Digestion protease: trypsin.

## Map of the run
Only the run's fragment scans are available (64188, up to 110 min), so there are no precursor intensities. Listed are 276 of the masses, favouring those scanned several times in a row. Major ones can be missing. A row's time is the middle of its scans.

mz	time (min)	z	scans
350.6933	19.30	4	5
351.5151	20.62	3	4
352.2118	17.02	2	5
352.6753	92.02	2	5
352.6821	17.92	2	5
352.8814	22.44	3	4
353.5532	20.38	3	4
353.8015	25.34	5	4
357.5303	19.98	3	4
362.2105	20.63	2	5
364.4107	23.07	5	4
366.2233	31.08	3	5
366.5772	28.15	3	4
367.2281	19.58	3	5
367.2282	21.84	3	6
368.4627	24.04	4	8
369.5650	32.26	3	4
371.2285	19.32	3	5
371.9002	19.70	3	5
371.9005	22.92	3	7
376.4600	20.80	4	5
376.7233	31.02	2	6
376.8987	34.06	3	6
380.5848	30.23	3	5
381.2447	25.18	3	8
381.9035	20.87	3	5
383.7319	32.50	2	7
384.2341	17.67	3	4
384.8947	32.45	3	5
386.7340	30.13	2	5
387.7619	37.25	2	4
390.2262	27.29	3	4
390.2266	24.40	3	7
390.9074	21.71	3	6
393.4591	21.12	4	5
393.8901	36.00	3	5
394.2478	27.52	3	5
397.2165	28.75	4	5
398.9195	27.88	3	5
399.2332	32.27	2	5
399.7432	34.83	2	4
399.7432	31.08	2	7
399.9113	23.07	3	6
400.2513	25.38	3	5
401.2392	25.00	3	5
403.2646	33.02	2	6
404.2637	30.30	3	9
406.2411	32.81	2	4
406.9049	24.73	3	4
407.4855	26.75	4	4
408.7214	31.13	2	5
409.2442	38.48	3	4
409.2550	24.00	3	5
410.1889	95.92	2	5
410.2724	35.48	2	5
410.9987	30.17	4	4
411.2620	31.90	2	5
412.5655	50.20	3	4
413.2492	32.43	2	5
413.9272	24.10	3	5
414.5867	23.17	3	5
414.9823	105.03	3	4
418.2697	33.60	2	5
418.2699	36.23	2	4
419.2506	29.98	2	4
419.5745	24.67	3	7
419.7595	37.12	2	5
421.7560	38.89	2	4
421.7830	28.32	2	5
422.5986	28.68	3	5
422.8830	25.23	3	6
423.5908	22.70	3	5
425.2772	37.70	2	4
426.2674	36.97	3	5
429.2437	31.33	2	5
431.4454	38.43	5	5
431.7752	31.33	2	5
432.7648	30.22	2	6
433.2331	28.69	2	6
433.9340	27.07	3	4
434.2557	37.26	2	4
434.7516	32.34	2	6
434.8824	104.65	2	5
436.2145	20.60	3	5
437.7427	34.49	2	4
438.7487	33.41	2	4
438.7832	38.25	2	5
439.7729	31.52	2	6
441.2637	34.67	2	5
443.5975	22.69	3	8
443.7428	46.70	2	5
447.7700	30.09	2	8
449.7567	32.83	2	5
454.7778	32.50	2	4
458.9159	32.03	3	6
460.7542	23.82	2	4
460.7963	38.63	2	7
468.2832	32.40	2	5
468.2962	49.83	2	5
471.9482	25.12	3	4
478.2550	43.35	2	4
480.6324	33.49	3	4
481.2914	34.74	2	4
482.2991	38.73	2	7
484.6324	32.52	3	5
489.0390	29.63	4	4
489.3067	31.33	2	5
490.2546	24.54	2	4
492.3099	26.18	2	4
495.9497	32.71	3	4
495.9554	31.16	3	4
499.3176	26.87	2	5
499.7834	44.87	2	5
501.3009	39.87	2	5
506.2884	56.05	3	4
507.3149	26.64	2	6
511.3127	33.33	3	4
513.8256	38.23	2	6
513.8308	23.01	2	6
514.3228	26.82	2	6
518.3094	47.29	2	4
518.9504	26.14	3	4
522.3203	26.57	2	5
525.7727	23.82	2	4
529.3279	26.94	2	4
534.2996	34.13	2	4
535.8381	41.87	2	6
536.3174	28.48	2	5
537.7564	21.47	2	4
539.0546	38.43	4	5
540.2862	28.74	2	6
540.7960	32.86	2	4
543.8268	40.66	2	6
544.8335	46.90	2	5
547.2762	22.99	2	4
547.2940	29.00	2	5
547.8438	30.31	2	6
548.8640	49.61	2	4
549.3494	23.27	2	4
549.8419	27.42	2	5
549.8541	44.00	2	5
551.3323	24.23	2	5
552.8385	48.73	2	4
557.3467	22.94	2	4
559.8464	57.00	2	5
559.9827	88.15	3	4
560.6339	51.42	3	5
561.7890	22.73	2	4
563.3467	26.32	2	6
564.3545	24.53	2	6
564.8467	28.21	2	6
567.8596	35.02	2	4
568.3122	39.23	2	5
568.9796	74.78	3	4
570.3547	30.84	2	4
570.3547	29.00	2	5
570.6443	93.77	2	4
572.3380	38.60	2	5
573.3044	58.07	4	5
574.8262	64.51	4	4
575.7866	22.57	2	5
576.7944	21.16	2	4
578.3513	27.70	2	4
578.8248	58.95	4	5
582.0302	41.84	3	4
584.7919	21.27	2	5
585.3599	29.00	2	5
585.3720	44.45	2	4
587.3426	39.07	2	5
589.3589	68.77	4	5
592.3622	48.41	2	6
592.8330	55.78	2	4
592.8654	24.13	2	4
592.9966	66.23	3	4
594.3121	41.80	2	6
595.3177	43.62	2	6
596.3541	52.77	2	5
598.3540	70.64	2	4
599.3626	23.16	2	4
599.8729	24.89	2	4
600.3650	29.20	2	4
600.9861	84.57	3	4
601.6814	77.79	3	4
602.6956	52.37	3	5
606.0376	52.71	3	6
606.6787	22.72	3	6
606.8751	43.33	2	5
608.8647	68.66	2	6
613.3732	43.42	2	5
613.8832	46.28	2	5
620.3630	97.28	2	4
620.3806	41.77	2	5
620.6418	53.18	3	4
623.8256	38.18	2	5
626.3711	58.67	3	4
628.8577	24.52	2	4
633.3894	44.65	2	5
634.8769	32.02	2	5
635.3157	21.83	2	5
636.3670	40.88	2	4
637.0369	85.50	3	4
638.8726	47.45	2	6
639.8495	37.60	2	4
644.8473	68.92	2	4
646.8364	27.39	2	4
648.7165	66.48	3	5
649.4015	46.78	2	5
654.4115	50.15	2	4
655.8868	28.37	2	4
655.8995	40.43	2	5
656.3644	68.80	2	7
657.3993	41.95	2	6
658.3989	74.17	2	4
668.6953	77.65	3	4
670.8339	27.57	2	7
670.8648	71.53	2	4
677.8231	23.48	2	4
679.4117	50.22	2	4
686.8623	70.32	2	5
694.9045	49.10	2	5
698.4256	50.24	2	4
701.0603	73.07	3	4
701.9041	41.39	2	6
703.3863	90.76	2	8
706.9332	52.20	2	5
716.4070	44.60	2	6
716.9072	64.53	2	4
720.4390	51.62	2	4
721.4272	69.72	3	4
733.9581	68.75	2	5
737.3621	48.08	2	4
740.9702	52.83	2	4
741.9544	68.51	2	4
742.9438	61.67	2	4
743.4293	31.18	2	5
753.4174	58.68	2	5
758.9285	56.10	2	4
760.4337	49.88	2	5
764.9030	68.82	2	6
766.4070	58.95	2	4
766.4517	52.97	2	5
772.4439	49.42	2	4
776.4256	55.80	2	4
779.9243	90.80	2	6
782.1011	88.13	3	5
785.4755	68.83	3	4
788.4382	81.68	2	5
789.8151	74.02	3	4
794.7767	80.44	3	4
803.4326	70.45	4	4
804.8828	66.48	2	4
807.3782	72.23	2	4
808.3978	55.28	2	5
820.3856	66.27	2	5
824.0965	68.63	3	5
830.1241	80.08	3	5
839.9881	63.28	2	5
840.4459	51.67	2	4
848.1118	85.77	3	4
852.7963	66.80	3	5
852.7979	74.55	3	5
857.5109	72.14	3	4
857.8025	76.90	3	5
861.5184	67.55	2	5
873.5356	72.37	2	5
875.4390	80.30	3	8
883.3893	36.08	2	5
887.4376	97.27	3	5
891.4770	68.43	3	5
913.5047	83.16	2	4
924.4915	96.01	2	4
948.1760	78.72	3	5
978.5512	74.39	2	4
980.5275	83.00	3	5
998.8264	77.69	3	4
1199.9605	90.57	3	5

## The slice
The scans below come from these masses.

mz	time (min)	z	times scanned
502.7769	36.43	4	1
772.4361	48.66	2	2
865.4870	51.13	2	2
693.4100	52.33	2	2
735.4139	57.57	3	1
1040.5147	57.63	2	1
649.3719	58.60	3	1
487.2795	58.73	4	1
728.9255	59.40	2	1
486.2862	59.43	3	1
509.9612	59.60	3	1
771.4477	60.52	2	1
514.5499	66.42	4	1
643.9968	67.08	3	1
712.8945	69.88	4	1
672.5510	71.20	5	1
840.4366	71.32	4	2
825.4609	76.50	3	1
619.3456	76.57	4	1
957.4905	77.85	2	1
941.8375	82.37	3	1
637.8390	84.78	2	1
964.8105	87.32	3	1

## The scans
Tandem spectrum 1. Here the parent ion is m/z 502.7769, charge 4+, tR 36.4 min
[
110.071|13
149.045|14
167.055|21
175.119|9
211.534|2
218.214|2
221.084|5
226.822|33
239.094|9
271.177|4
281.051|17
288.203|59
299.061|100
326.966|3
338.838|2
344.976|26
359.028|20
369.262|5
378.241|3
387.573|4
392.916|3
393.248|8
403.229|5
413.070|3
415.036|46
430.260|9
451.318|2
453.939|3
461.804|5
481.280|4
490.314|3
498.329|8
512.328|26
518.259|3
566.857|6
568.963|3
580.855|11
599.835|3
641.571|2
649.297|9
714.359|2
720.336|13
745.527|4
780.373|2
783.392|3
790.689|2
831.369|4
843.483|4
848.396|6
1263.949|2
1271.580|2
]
Peak assignments: imm H 110.071; y1 175.119; y2-NH3 271.177; y2 288.203; b1^2 369.262; b5^3 387.573; y3 403.229; b6^3 430.260; b7^3 453.939; b3^2 461.804; b4^2 512.328; y4 518.259; b5^2 580.855; y5 649.297; y6 720.336; y7-NH3 831.369; y7 848.396; y11 1271.580
Peptide call: [+304.2071]-K[+304.2071]QGTHQAMDDIR
Estimated probability: 0.99
Runners-up: none

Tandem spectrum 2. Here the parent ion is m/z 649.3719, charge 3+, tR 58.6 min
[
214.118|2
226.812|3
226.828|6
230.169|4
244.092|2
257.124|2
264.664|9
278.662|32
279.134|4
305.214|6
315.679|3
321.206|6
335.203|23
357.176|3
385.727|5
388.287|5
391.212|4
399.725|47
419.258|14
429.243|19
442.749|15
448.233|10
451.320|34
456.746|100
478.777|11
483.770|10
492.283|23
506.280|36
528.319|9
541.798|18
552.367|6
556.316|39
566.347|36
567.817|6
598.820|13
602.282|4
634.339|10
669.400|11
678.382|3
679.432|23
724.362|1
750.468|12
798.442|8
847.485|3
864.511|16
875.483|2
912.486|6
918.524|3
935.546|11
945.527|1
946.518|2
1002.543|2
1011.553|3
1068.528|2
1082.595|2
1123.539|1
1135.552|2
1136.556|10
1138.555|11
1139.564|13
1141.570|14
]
Peak assignments: NV internal 214.118; EN internal 244.092; ANA internal 257.124; b2^2 278.662; cleaved tag 305.214; b3^2 335.203; LEN internal 357.176; b4-NH3^2 391.212; b4^2 399.725; b1 419.258; b5-NH3^2 448.233; y1 451.320; b5^2 456.746; b6^2 506.280; a2 528.319; b7^2 541.798; b2 556.316; y2 566.347; b8^2 598.820; b9^2 634.339; b3 669.400; y3 679.432; y4 750.468; b4 798.442; y5-NH3 847.485; y5 864.511; b5 912.486; y6-NH3 918.524; y6 935.546; b6 1011.553; b7 1082.595
Peptide call: [+304.2071]-NHLENVANALDK[+304.2071]
Estimated probability: 0.99
Runners-up: none

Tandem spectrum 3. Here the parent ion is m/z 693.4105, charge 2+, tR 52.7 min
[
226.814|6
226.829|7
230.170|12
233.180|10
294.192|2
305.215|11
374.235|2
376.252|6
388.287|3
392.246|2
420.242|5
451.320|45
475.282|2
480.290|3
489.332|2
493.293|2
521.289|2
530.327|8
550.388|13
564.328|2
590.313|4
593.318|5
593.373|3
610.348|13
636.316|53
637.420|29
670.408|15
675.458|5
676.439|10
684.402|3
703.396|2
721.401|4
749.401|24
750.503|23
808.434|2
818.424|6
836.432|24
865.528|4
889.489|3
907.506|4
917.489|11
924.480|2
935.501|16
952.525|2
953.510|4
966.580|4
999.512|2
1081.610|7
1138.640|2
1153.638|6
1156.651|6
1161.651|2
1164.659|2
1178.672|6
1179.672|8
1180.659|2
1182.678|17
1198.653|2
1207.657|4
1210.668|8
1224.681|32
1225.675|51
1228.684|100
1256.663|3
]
Peak assignments: none made
Peptide call: no peptide assigned

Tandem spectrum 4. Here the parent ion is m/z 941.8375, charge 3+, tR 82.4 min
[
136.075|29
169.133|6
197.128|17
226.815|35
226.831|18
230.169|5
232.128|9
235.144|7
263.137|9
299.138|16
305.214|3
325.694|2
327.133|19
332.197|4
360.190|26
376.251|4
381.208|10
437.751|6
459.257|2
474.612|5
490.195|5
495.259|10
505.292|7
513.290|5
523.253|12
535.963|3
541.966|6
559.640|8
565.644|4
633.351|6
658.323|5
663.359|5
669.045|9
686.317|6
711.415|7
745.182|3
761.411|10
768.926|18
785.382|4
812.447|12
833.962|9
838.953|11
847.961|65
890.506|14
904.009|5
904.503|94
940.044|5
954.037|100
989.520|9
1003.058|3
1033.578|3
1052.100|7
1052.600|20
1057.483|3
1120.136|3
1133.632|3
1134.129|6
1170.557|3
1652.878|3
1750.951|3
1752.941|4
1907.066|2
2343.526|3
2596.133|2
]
Peak assignments: imm Y 136.075; VP-CO internal 169.133; VP internal 197.128; y2 232.128; VY-CO internal 235.144; VY internal 263.137; YY-CO internal 299.138; cleaved tag 305.214; YY internal 327.133; PVY internal 360.190; b1 376.251; VPVY internal 459.257; YYY internal 490.195; b2 505.292; PVYY internal 523.253; b3 633.351; DK[+304.2071]D internal 663.359; PVYYY internal 686.317; b7^2 711.415; b4 761.411; b8^2 768.926; PVYYYV internal 785.382; b9^2 812.447; b10-H2O^2 838.953; b10^2 847.961; b11^2 904.503; b12^2 954.037; b6 989.520; b14^2 1052.100; b15^2 1133.632; b15^2 13C 1134.129; b12 1907.066
Peptide call: [+304.2071]-AEQQLDK[+304.2071]DSAIVPVYYYVN
Estimated probability: 0.99
Runners-up: none

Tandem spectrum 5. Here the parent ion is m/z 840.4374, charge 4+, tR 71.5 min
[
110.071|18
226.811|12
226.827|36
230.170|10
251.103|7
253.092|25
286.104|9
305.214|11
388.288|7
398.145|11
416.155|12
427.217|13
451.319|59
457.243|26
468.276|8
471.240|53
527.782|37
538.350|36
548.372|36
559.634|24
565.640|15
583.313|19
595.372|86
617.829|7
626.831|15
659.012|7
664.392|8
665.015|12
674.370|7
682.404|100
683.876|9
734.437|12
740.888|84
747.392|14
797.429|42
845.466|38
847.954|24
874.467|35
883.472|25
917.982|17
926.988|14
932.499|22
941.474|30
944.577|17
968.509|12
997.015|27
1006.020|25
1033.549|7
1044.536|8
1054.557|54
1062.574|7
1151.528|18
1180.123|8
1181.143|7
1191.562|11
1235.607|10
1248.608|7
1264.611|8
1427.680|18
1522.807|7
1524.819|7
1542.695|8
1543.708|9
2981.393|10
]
Peak assignments: imm H 110.071; SY internal 251.103; cleaved tag 305.214; PTLD internal 427.217; y1 451.319; b6^2 471.240; b7^2 527.782; y2 538.350; y3 595.372; b9-H2O^2 617.829; b9^2 626.831; y4-H2O 664.392; b10-H2O^2 674.370; y4 682.404; b11^2 740.888; b4 747.392; b12^2 797.429; y5 845.466; b13^2 847.954; b14-H2O^2 874.467; b14^2 883.472; b15-H2O^2 917.982; b15^2 926.988; y6 932.499; b6 941.474; b16-H2O^2 968.509; b17-H2O^2 997.015; b17^2 1006.020; y7 1033.549; b7 1054.557; y9 1235.607
Peptide call: [+304.2071]-QAQDGHLPTLDLTASTGISDTSYSGSK[+304.2071]
Estimated probability: 0.99
Runners-up: none

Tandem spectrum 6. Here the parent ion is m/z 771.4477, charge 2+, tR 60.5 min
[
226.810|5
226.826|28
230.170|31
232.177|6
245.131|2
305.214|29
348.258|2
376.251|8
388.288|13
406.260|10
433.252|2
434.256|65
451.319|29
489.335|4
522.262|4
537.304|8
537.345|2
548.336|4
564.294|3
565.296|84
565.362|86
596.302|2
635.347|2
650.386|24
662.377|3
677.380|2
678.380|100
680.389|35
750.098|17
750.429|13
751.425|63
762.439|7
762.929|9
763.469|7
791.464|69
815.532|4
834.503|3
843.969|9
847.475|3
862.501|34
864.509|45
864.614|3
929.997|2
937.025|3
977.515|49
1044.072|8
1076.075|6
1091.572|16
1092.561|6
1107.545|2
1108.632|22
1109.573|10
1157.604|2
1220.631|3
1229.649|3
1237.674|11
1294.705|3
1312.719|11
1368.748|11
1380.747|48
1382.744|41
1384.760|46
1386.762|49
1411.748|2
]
Peak assignments: MI internal 245.131; cleaved tag 305.214; a1 406.260; b1 434.256; y1 451.319; a2 537.304; y2-NH3 548.336; b2 565.296; y2 565.362; a3 650.386; y3-H2O 662.377; b3 678.380; y3 680.389; y4 751.425; parent-H2O^2 762.439; parent-NH3^2 762.929; a4 763.469; b4 791.464; a5 834.503; y5-NH3 847.475; b5 862.501; y5 864.509; b7 1091.572; y7 1108.632
Peptide call: [+304.2071]-EMIIADNK[+304.2071]
Estimated probability: 0.99
Runners-up: none

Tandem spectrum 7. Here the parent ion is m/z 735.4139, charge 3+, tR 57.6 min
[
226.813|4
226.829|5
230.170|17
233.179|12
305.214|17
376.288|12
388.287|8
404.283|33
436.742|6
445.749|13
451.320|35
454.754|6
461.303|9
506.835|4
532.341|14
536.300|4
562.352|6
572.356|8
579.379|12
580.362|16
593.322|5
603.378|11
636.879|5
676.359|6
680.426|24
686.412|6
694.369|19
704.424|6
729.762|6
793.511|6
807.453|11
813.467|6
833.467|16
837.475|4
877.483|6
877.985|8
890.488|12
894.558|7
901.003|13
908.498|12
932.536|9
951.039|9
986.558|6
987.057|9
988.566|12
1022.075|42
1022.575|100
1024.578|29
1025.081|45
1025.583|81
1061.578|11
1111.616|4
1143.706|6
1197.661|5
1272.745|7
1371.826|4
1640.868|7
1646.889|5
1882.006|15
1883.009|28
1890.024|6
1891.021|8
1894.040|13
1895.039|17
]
Peak assignments: cleaved tag 305.214; y1 451.320; b3 536.300; y2-NH3 562.352; y2 579.379; b4 593.322; b5-H2O 676.359; y3 680.426; b5 694.369; y4 793.511; b6 807.453; b7-H2O 890.488; y5 894.558; b7 908.498; y8 1197.661
Peptide call: [+304.2071]-SGSGTLTVSN[+0.9840]TTLTQK[+304.2071]
Estimated probability: 0.95
Runners-up: none

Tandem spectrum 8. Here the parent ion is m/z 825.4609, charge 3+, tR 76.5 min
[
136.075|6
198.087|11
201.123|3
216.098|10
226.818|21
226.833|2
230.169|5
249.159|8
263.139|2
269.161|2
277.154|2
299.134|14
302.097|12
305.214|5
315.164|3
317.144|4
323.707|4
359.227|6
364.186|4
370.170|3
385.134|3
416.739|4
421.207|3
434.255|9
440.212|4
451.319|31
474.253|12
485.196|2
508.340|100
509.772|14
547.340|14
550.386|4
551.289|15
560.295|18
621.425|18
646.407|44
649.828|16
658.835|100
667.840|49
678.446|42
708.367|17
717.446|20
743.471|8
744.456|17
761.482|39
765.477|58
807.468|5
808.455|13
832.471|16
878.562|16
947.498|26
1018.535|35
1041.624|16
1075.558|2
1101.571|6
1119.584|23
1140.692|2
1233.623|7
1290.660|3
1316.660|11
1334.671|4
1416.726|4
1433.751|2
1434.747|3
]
Peak assignments: imm Y 136.075; TN-H2O internal 198.087; TV internal 201.123; TN internal 216.098; YI-CO internal 249.159; VY internal 263.139; YI internal 277.154; TNT-H2O internal 299.134; ADD internal 302.097; cleaved tag 305.214; NTV internal 315.164; TNT internal 317.144; TVY internal 364.186; YISG internal 421.207; b1 434.255; y1 451.319; y2 508.340; b2 547.340; y3 621.425; b3 646.407; y4 678.446; b4 717.446; y5 765.477; b5 832.471; y6 878.562; b6 947.498; b7 1018.535; y7 1041.624; b8-H2O 1101.571; b8 1119.584; y8 1140.692; b9 1233.623; b10-H2O 1316.660; b10 1334.671; b11-NH3 1416.726; b11 1433.751; b11 13C 1434.747
Peptide call: [+304.2071]-ELVADDATNTVYISGIGK[+304.2071]
Estimated probability: 0.99
Runners-up: none

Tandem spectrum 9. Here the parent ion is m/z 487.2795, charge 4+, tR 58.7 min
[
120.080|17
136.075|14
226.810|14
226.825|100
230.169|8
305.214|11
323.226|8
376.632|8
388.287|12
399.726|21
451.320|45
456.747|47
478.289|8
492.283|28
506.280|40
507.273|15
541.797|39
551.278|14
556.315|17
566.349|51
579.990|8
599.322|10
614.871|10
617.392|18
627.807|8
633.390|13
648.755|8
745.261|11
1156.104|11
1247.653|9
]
The same neutral mass as scan 2, in a different charge state and at about the same time. The peaks in common include that scan's b2, b4^2, b5^2, b6^2, b7^2, y1 and y2.
Peak assignments: cleaved tag 305.214; b4^2 399.726; y1 451.320; b5^2 456.747; b6^2 506.280; b7^2 541.797; b2 556.315; y2 566.349
Peptide call: [+304.2071]-NHLENVANALDK[+304.2071]
Estimated probability: 0.99
Runners-up: none

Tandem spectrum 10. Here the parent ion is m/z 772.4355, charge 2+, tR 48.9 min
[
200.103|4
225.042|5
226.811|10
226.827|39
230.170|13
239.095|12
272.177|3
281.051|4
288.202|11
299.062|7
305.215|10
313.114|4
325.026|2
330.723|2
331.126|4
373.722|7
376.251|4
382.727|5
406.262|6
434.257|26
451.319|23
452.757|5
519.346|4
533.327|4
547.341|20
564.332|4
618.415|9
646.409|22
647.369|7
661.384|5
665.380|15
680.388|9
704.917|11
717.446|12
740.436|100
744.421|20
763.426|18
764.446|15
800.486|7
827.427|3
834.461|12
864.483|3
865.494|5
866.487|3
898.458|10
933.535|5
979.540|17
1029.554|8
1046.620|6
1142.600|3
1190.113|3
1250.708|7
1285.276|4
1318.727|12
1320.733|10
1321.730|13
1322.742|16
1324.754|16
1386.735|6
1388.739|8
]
Peak assignments: cleaved tag 305.215; a1 406.262; b1 434.257; y1 451.319; a2 519.346; b2 547.341; a3 618.415; b3 646.409; y3 680.388; b4 717.446; parent-CH4SO^2 740.436; parent-H2O^2 763.426; b5-CH4SO 800.486; y4 827.427; y5-CH4SO 834.461; b5 864.483; y5 898.458; y6-CH4SO 933.535; b7-CH4SO 1029.554; y7-CH4SO 1046.620
Peptide call: [+304.2071]-ELVAM[+15.9949]NDK[+304.2071]
Estimated probability: 0.99
Runners-up: none

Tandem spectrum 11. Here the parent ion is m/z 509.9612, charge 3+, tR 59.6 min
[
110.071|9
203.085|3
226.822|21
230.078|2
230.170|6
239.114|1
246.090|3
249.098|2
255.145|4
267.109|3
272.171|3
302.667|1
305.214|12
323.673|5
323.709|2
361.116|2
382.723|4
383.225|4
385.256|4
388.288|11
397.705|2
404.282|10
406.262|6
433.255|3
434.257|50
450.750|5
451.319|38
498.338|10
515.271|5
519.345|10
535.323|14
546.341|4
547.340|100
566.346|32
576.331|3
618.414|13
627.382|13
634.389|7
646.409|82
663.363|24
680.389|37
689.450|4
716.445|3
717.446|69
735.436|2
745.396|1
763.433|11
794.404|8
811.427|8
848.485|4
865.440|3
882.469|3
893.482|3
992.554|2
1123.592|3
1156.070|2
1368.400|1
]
Against scan 10, the neutral mass is about 15.99 Da lighter. Recurring here: scan 10's b1, b2, b3, b4, y1 and y3. Moved by the same mass: that scan's b5 to 848.485, y4 to 811.427, y5 to 882.469.
Peak assignments: AM internal 203.085; ND internal 230.078; MN internal 246.090; cleaved tag 305.214; MND internal 361.116; y4-NH3^2 397.705; a1 406.262; b1 434.257; y1 451.319; a2 519.345; b2 547.340; y2 566.346; a3 618.414; b3 646.409; y3-NH3 663.363; y3 680.389; a4 689.450; b4 717.446; y4-NH3 794.404; y4 811.427; b5 848.485; y5-NH3 865.440; y5 882.469
Peptide call: [+304.2071]-ELVAMNDK[+304.2071]
Estimated probability: 0.99
Runners-up: none

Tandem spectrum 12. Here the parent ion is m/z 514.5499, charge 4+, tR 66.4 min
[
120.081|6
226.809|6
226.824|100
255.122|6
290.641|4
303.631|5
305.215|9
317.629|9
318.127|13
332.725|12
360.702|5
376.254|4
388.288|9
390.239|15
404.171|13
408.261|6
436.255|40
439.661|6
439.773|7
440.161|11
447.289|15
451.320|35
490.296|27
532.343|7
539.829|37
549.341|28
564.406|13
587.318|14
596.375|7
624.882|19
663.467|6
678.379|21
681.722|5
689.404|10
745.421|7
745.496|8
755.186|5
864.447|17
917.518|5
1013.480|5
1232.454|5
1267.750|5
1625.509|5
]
Peak assignments: cleaved tag 305.215; y3^2 332.725; y4^2 390.239; a1 408.261; b1 436.255; y5^2 439.773; y6^2 490.296; y7^2 539.829; b2 549.341; y8^2 596.375; y9^2 624.882; b3 678.379; y10^2 689.404; y11-NH3^2 745.421; b5 864.447
Peptide call: [+304.2071]-MIEEGLVTVN[+0.9840]GK[+304.2071]R
Estimated probability: 0.98
Runners-up: none

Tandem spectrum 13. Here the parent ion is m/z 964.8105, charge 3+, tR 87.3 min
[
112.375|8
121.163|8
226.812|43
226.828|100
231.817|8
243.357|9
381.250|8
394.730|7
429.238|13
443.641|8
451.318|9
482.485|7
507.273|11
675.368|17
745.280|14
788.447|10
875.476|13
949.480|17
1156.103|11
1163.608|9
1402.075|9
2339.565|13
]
Peak assignments: b2 507.273; b4 675.368; b5 788.447; b6 875.476; y8 949.480; y10 1163.608
Peptide call: [+304.2071]-SDPALSAFEFDNMTINNATFQVR
Estimated probability: 0.90
Runners-up: none

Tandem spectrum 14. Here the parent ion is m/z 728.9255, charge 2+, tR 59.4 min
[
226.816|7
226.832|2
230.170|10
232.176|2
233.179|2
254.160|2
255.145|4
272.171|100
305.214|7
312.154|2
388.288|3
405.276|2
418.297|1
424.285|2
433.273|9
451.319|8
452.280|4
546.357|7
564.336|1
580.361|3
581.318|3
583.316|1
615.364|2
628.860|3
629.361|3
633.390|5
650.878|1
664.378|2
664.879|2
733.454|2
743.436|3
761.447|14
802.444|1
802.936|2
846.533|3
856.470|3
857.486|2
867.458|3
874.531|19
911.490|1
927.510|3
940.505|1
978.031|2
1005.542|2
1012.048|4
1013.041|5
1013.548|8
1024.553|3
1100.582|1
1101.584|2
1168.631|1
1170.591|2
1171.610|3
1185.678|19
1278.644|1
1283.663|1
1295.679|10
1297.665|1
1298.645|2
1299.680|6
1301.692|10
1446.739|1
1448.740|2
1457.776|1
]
Peak assignments: y2-H2O 254.160; y2-NH3 255.145; y2 272.171; cleaved tag 305.214; PVD internal 312.154; a1 405.276; b1 433.273; b2 546.357; y5 583.316; b3 633.390; a4 733.454; b4-H2O 743.436; b4 761.447; a5 846.533; b5 874.531; y8 911.490; b8 1185.678
Peptide call: [+304.2071]-QLSQLPVDPR
Estimated probability: 0.98
Runners-up: none

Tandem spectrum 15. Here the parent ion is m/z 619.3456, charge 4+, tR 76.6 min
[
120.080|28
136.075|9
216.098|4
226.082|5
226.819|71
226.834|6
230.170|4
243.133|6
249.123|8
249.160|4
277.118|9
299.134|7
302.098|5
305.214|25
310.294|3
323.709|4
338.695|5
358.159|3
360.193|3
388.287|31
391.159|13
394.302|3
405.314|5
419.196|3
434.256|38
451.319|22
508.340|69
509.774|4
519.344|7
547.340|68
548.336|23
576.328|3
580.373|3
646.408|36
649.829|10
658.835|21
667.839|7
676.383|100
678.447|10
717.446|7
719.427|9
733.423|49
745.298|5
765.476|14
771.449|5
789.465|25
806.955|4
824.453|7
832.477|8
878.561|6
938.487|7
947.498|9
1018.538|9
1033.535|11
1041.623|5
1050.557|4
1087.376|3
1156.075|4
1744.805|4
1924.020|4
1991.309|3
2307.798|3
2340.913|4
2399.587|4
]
The same neutral mass as scan 8, at another charge and at about the same time. Shared peaks include scan 8's b6, b7, y1, y2, y4, y5, y6 and y7.
Peak assignments: imm Y 136.075; ADD internal 302.098; cleaved tag 305.214; b1 434.256; y1 451.319; y2 508.340; a2 519.344; b2 547.340; b3 646.408; y4 678.447; b4 717.446; y5 765.476; b5 832.477; y6 878.561; b6 947.498; b7 1018.538; y7 1041.623
Peptide call: [+304.2071]-ELVADDATNTVYISGIGK[+304.2071]
Estimated probability: 0.99
Runners-up: none

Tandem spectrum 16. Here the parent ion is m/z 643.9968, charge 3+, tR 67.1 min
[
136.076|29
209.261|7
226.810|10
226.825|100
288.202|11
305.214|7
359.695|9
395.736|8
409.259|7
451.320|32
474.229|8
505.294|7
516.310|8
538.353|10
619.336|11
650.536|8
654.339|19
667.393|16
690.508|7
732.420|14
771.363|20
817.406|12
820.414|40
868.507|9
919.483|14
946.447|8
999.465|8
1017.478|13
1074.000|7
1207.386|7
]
Peak assignments: imm Y 136.076; cleaved tag 305.214; y1 451.320; y2 538.353; b3 654.339; y3 667.393; b4 817.406; b5 946.447; b6-H2O 999.465; b6 1017.478
Peptide call: [+304.2071]-SDFYEAVM[+15.9949]ESK[+304.2071]
Estimated probability: 0.99
Runners-up: none

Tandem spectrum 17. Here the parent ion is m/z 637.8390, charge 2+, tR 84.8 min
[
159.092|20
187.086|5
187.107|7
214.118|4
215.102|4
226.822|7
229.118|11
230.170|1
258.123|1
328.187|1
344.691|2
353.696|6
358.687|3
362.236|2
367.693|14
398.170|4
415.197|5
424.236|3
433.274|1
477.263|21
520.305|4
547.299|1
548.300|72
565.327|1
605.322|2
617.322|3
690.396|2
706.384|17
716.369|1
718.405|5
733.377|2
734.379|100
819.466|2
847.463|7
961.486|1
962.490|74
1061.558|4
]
Peak assignments: none made
Peptide call: unidentified

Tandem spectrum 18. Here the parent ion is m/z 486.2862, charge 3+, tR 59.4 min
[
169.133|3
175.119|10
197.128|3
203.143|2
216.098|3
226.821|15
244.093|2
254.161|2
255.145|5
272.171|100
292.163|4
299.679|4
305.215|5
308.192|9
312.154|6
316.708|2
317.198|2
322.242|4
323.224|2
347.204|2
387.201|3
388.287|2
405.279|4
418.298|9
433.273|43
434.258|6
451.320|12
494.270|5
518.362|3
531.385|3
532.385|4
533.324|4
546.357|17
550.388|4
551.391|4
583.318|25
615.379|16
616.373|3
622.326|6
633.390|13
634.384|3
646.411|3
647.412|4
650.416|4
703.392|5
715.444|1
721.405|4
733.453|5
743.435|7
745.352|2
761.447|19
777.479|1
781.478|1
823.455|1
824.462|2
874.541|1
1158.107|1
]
Same neutral mass as scan 14, at another charge and at about the same time. Recurring here: that scan's b1, b2, b3, b4, y2 and y5.
Peak assignments: PV-CO internal 169.133; y1 175.119; PV internal 197.128; SQ internal 216.098; y2-H2O 254.161; y2-NH3 255.145; y2 272.171; y5^2 292.163; cleaved tag 305.215; PVD internal 312.154; y3 387.201; a1 405.279; b1 433.273; a2 518.362; b2 546.357; y5 583.318; b3-H2O 615.379; b3 633.390; a4 733.453; b4-H2O 743.435; b4 761.447; y7 824.462
Peptide call: [+304.2071]-QLSQLPVDPR
Estimated probability: 0.99
Runners-up: none
Apparently also in the isolation window: [+304.2071]-EVTSIQFTAR [z=3] - y3 347.204; y4 494.270; b2 533.324; y5 622.326; b4 721.405

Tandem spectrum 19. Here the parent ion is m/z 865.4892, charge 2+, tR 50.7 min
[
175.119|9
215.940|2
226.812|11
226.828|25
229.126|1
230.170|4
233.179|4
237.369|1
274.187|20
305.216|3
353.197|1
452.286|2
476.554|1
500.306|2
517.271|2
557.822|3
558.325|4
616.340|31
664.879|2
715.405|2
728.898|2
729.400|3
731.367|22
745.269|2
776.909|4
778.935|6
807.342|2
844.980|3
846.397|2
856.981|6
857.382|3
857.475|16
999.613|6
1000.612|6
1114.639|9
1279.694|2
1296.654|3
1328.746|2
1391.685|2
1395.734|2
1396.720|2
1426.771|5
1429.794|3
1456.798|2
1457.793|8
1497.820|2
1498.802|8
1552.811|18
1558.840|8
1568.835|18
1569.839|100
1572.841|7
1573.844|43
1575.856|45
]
Peak assignments: y1 175.119; y2 274.187; cleaved tag 305.216; b1 452.286; y4 517.271; b4^2 557.822; b4^2 13C 558.325; y5 616.340; b7^2 728.898; b7^2 13C 729.400; y6 731.367; y7 846.397; parent-NH3^2 856.981; b3 999.613; b3 13C 1000.612; b4 1114.639; b7 1456.798
Peptide call: [+304.2071]-FK[+304.2071]DDVNEVR
Estimated probability: 0.99
Runners-up: none

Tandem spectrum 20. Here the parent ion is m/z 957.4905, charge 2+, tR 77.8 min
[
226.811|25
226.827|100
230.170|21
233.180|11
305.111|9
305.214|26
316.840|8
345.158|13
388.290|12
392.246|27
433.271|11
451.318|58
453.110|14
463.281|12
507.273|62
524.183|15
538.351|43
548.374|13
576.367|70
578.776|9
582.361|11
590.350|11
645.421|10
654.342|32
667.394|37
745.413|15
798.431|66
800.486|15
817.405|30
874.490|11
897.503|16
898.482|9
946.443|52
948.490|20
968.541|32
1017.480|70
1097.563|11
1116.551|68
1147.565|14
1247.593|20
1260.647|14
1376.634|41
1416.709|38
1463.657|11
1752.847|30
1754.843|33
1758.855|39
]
Relative to scan 16, this peptide measures about 16.00 Da lighter. Shared peaks include scan 16's b3, b4, b5, b6, y1, y2 and y3.
Peak assignments: cleaved tag 305.214; b1 392.246; y1 451.318; b2 507.273; y2 538.351; b3 654.342; y3 667.394; y4 798.431; b4 817.405; y5 897.503; b5 946.443; parent-H2O^2 948.490; y6 968.541; b6 1017.480; b7 1116.551; b8 1247.593; y8 1260.647; b9 1376.634; b10 1463.657
Peptide call: [+304.2071]-SDFYEAVMESK[+304.2071]
Estimated probability: 0.99
Runners-up: none

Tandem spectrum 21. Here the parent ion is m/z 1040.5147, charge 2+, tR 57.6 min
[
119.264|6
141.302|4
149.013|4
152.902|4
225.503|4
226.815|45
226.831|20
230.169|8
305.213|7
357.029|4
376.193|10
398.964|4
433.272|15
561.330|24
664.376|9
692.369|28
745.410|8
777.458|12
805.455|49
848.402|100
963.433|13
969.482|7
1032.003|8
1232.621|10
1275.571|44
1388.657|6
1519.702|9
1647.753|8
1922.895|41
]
Peak assignments: cleaved tag 305.213; y3 376.193; b1 433.272; b2 561.330; a3 664.376; b3 692.369; a4 777.458; b4 805.455; y8 848.402; y9 963.433; parent-NH3^2 1032.003; b8 1232.621; y12 1275.571; y13 1388.657; y14 1519.702; y15 1647.753
Peptide call: [+304.2071]-QQMLPNTN[+0.9840]GGMLNSNR
Estimated probability: 0.90
Runners-up: none

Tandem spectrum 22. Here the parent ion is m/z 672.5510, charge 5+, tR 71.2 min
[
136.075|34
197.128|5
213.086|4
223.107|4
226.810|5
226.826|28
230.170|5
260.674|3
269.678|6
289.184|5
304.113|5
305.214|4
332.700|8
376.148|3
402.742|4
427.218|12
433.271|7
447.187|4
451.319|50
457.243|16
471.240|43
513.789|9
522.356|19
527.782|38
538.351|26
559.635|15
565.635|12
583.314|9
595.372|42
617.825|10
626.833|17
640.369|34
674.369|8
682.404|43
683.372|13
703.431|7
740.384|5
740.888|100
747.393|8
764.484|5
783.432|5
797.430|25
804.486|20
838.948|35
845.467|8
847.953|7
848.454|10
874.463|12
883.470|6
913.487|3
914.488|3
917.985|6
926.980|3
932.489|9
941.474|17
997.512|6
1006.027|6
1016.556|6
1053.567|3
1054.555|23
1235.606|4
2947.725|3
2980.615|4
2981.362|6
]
The same neutral mass as scan 5, at another charge and at about the same time. Shared peaks include scan 5's b15^2, b17^2, y1, y2, y3, y4, y5 and y9.
Peak assignments: imm Y 136.075; y2-H2O^2 260.674; y2^2 269.678; y3-H2O^2 289.184; SDT internal 304.113; cleaved tag 305.214; y4-H2O^2 332.700; PTLD internal 427.218; b1 433.271; y1 451.319; b6^2 471.240; b7^2 527.782; y2 538.351; y3 595.372; b9-H2O^2 617.825; b9^2 626.833; b10-H2O^2 674.369; y4 682.404; b10^2 683.372; b11^2 740.888; b4 747.393; b12^2 797.430; b13-H2O^2 838.948; y5 845.467; b13^2 847.953; b13^2 13C 848.454; b14-H2O^2 874.463; b14^2 883.470; y6-H2O 914.488; b15-H2O^2 917.985; b15^2 926.980; b6 941.474; b17^2 1006.027; b18-H2O^2 1053.567; b7 1054.555; y9 1235.606
Peptide call: [+304.2071]-QAQDGHLPTLDLTASTGISDTSYSGSK[+304.2071]
Estimated probability: 0.99
Runners-up: none

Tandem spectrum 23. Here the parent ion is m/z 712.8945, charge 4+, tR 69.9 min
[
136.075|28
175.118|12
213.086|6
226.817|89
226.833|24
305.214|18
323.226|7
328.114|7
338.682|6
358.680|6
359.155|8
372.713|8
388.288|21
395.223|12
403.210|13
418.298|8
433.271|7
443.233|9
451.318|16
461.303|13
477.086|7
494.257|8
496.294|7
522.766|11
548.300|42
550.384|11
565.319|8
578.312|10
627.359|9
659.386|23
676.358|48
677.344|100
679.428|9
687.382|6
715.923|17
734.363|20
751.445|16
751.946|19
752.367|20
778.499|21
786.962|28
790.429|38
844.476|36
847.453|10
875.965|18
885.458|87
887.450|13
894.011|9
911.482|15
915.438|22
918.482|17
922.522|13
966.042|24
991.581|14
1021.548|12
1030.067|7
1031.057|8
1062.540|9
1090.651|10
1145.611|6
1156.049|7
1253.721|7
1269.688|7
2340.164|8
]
Peak assignments: y1 175.118; cleaved tag 305.214; SGVD internal 359.155; y3 403.210; b2 433.271; y8^2 443.233; b3 548.300; y9^2 659.386; b4 677.344; y10^2 715.923; y11^2 751.445; y11^2 13C 751.946; y12^2 786.962; b5 790.429; y13^2 844.476; y8 885.458; y14^2 894.011; b6 918.482; y15^2 922.522; y16^2 966.042; y17-NH3^2 1021.548; y17^2 1030.067; b8 1062.540
Peptide call: [+304.2071]-AGDQ[+0.9840]IQSGVDAAIK[+304.2071]PGNTLPMR
Estimated probability: 0.60
Runners-up: [+304.2071]-AGDQIQ[+0.9840]SGVDAAIK[+304.2071]PGNTLPMR, probability 0.15

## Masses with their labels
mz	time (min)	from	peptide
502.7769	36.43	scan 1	[+304.2071]-K[+304.2071]QGTHQAMDDIR
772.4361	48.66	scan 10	[+304.2071]-ELVAM[+15.9949]NDK[+304.2071]
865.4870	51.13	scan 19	[+304.2071]-FK[+304.2071]DDVNEVR
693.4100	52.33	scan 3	unassigned
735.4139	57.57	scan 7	[+304.2071]-SGSGTLTVSN[+0.9840]TTLTQK[+304.2071]
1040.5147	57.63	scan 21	[+304.2071]-QQMLPNTN[+0.9840]GGMLNSNR
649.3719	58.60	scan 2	[+304.2071]-NHLENVANALDK[+304.2071]
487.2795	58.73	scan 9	[+304.2071]-NHLENVANALDK[+304.2071]
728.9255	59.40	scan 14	[+304.2071]-QLSQLPVDPR
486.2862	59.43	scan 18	[+304.2071]-QLSQLPVDPR
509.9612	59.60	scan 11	[+304.2071]-ELVAMNDK[+304.2071]
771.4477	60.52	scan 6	[+304.2071]-EMIIADNK[+304.2071]
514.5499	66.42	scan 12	[+304.2071]-MIEEGLVTVN[+0.9840]GK[+304.2071]R
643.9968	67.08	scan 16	[+304.2071]-SDFYEAVM[+15.9949]ESK[+304.2071]
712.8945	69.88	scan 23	[+304.2071]-AGDQ[+0.9840]IQSGVDAAIK[+304.2071]PGNTLPMR (uncertain)
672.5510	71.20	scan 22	[+304.2071]-QAQDGHLPTLDLTASTGISDTSYSGSK[+304.2071]
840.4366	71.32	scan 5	[+304.2071]-QAQDGHLPTLDLTASTGISDTSYSGSK[+304.2071]
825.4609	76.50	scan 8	[+304.2071]-ELVADDATNTVYISGIGK[+304.2071]
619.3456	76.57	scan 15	[+304.2071]-ELVADDATNTVYISGIGK[+304.2071]
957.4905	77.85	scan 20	[+304.2071]-SDFYEAVMESK[+304.2071]
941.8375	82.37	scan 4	[+304.2071]-AEQQLDK[+304.2071]DSAIVPVYYYVN
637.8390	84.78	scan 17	unassigned
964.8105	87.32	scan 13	[+304.2071]-SDPALSAFEFDNMTINNATFQVR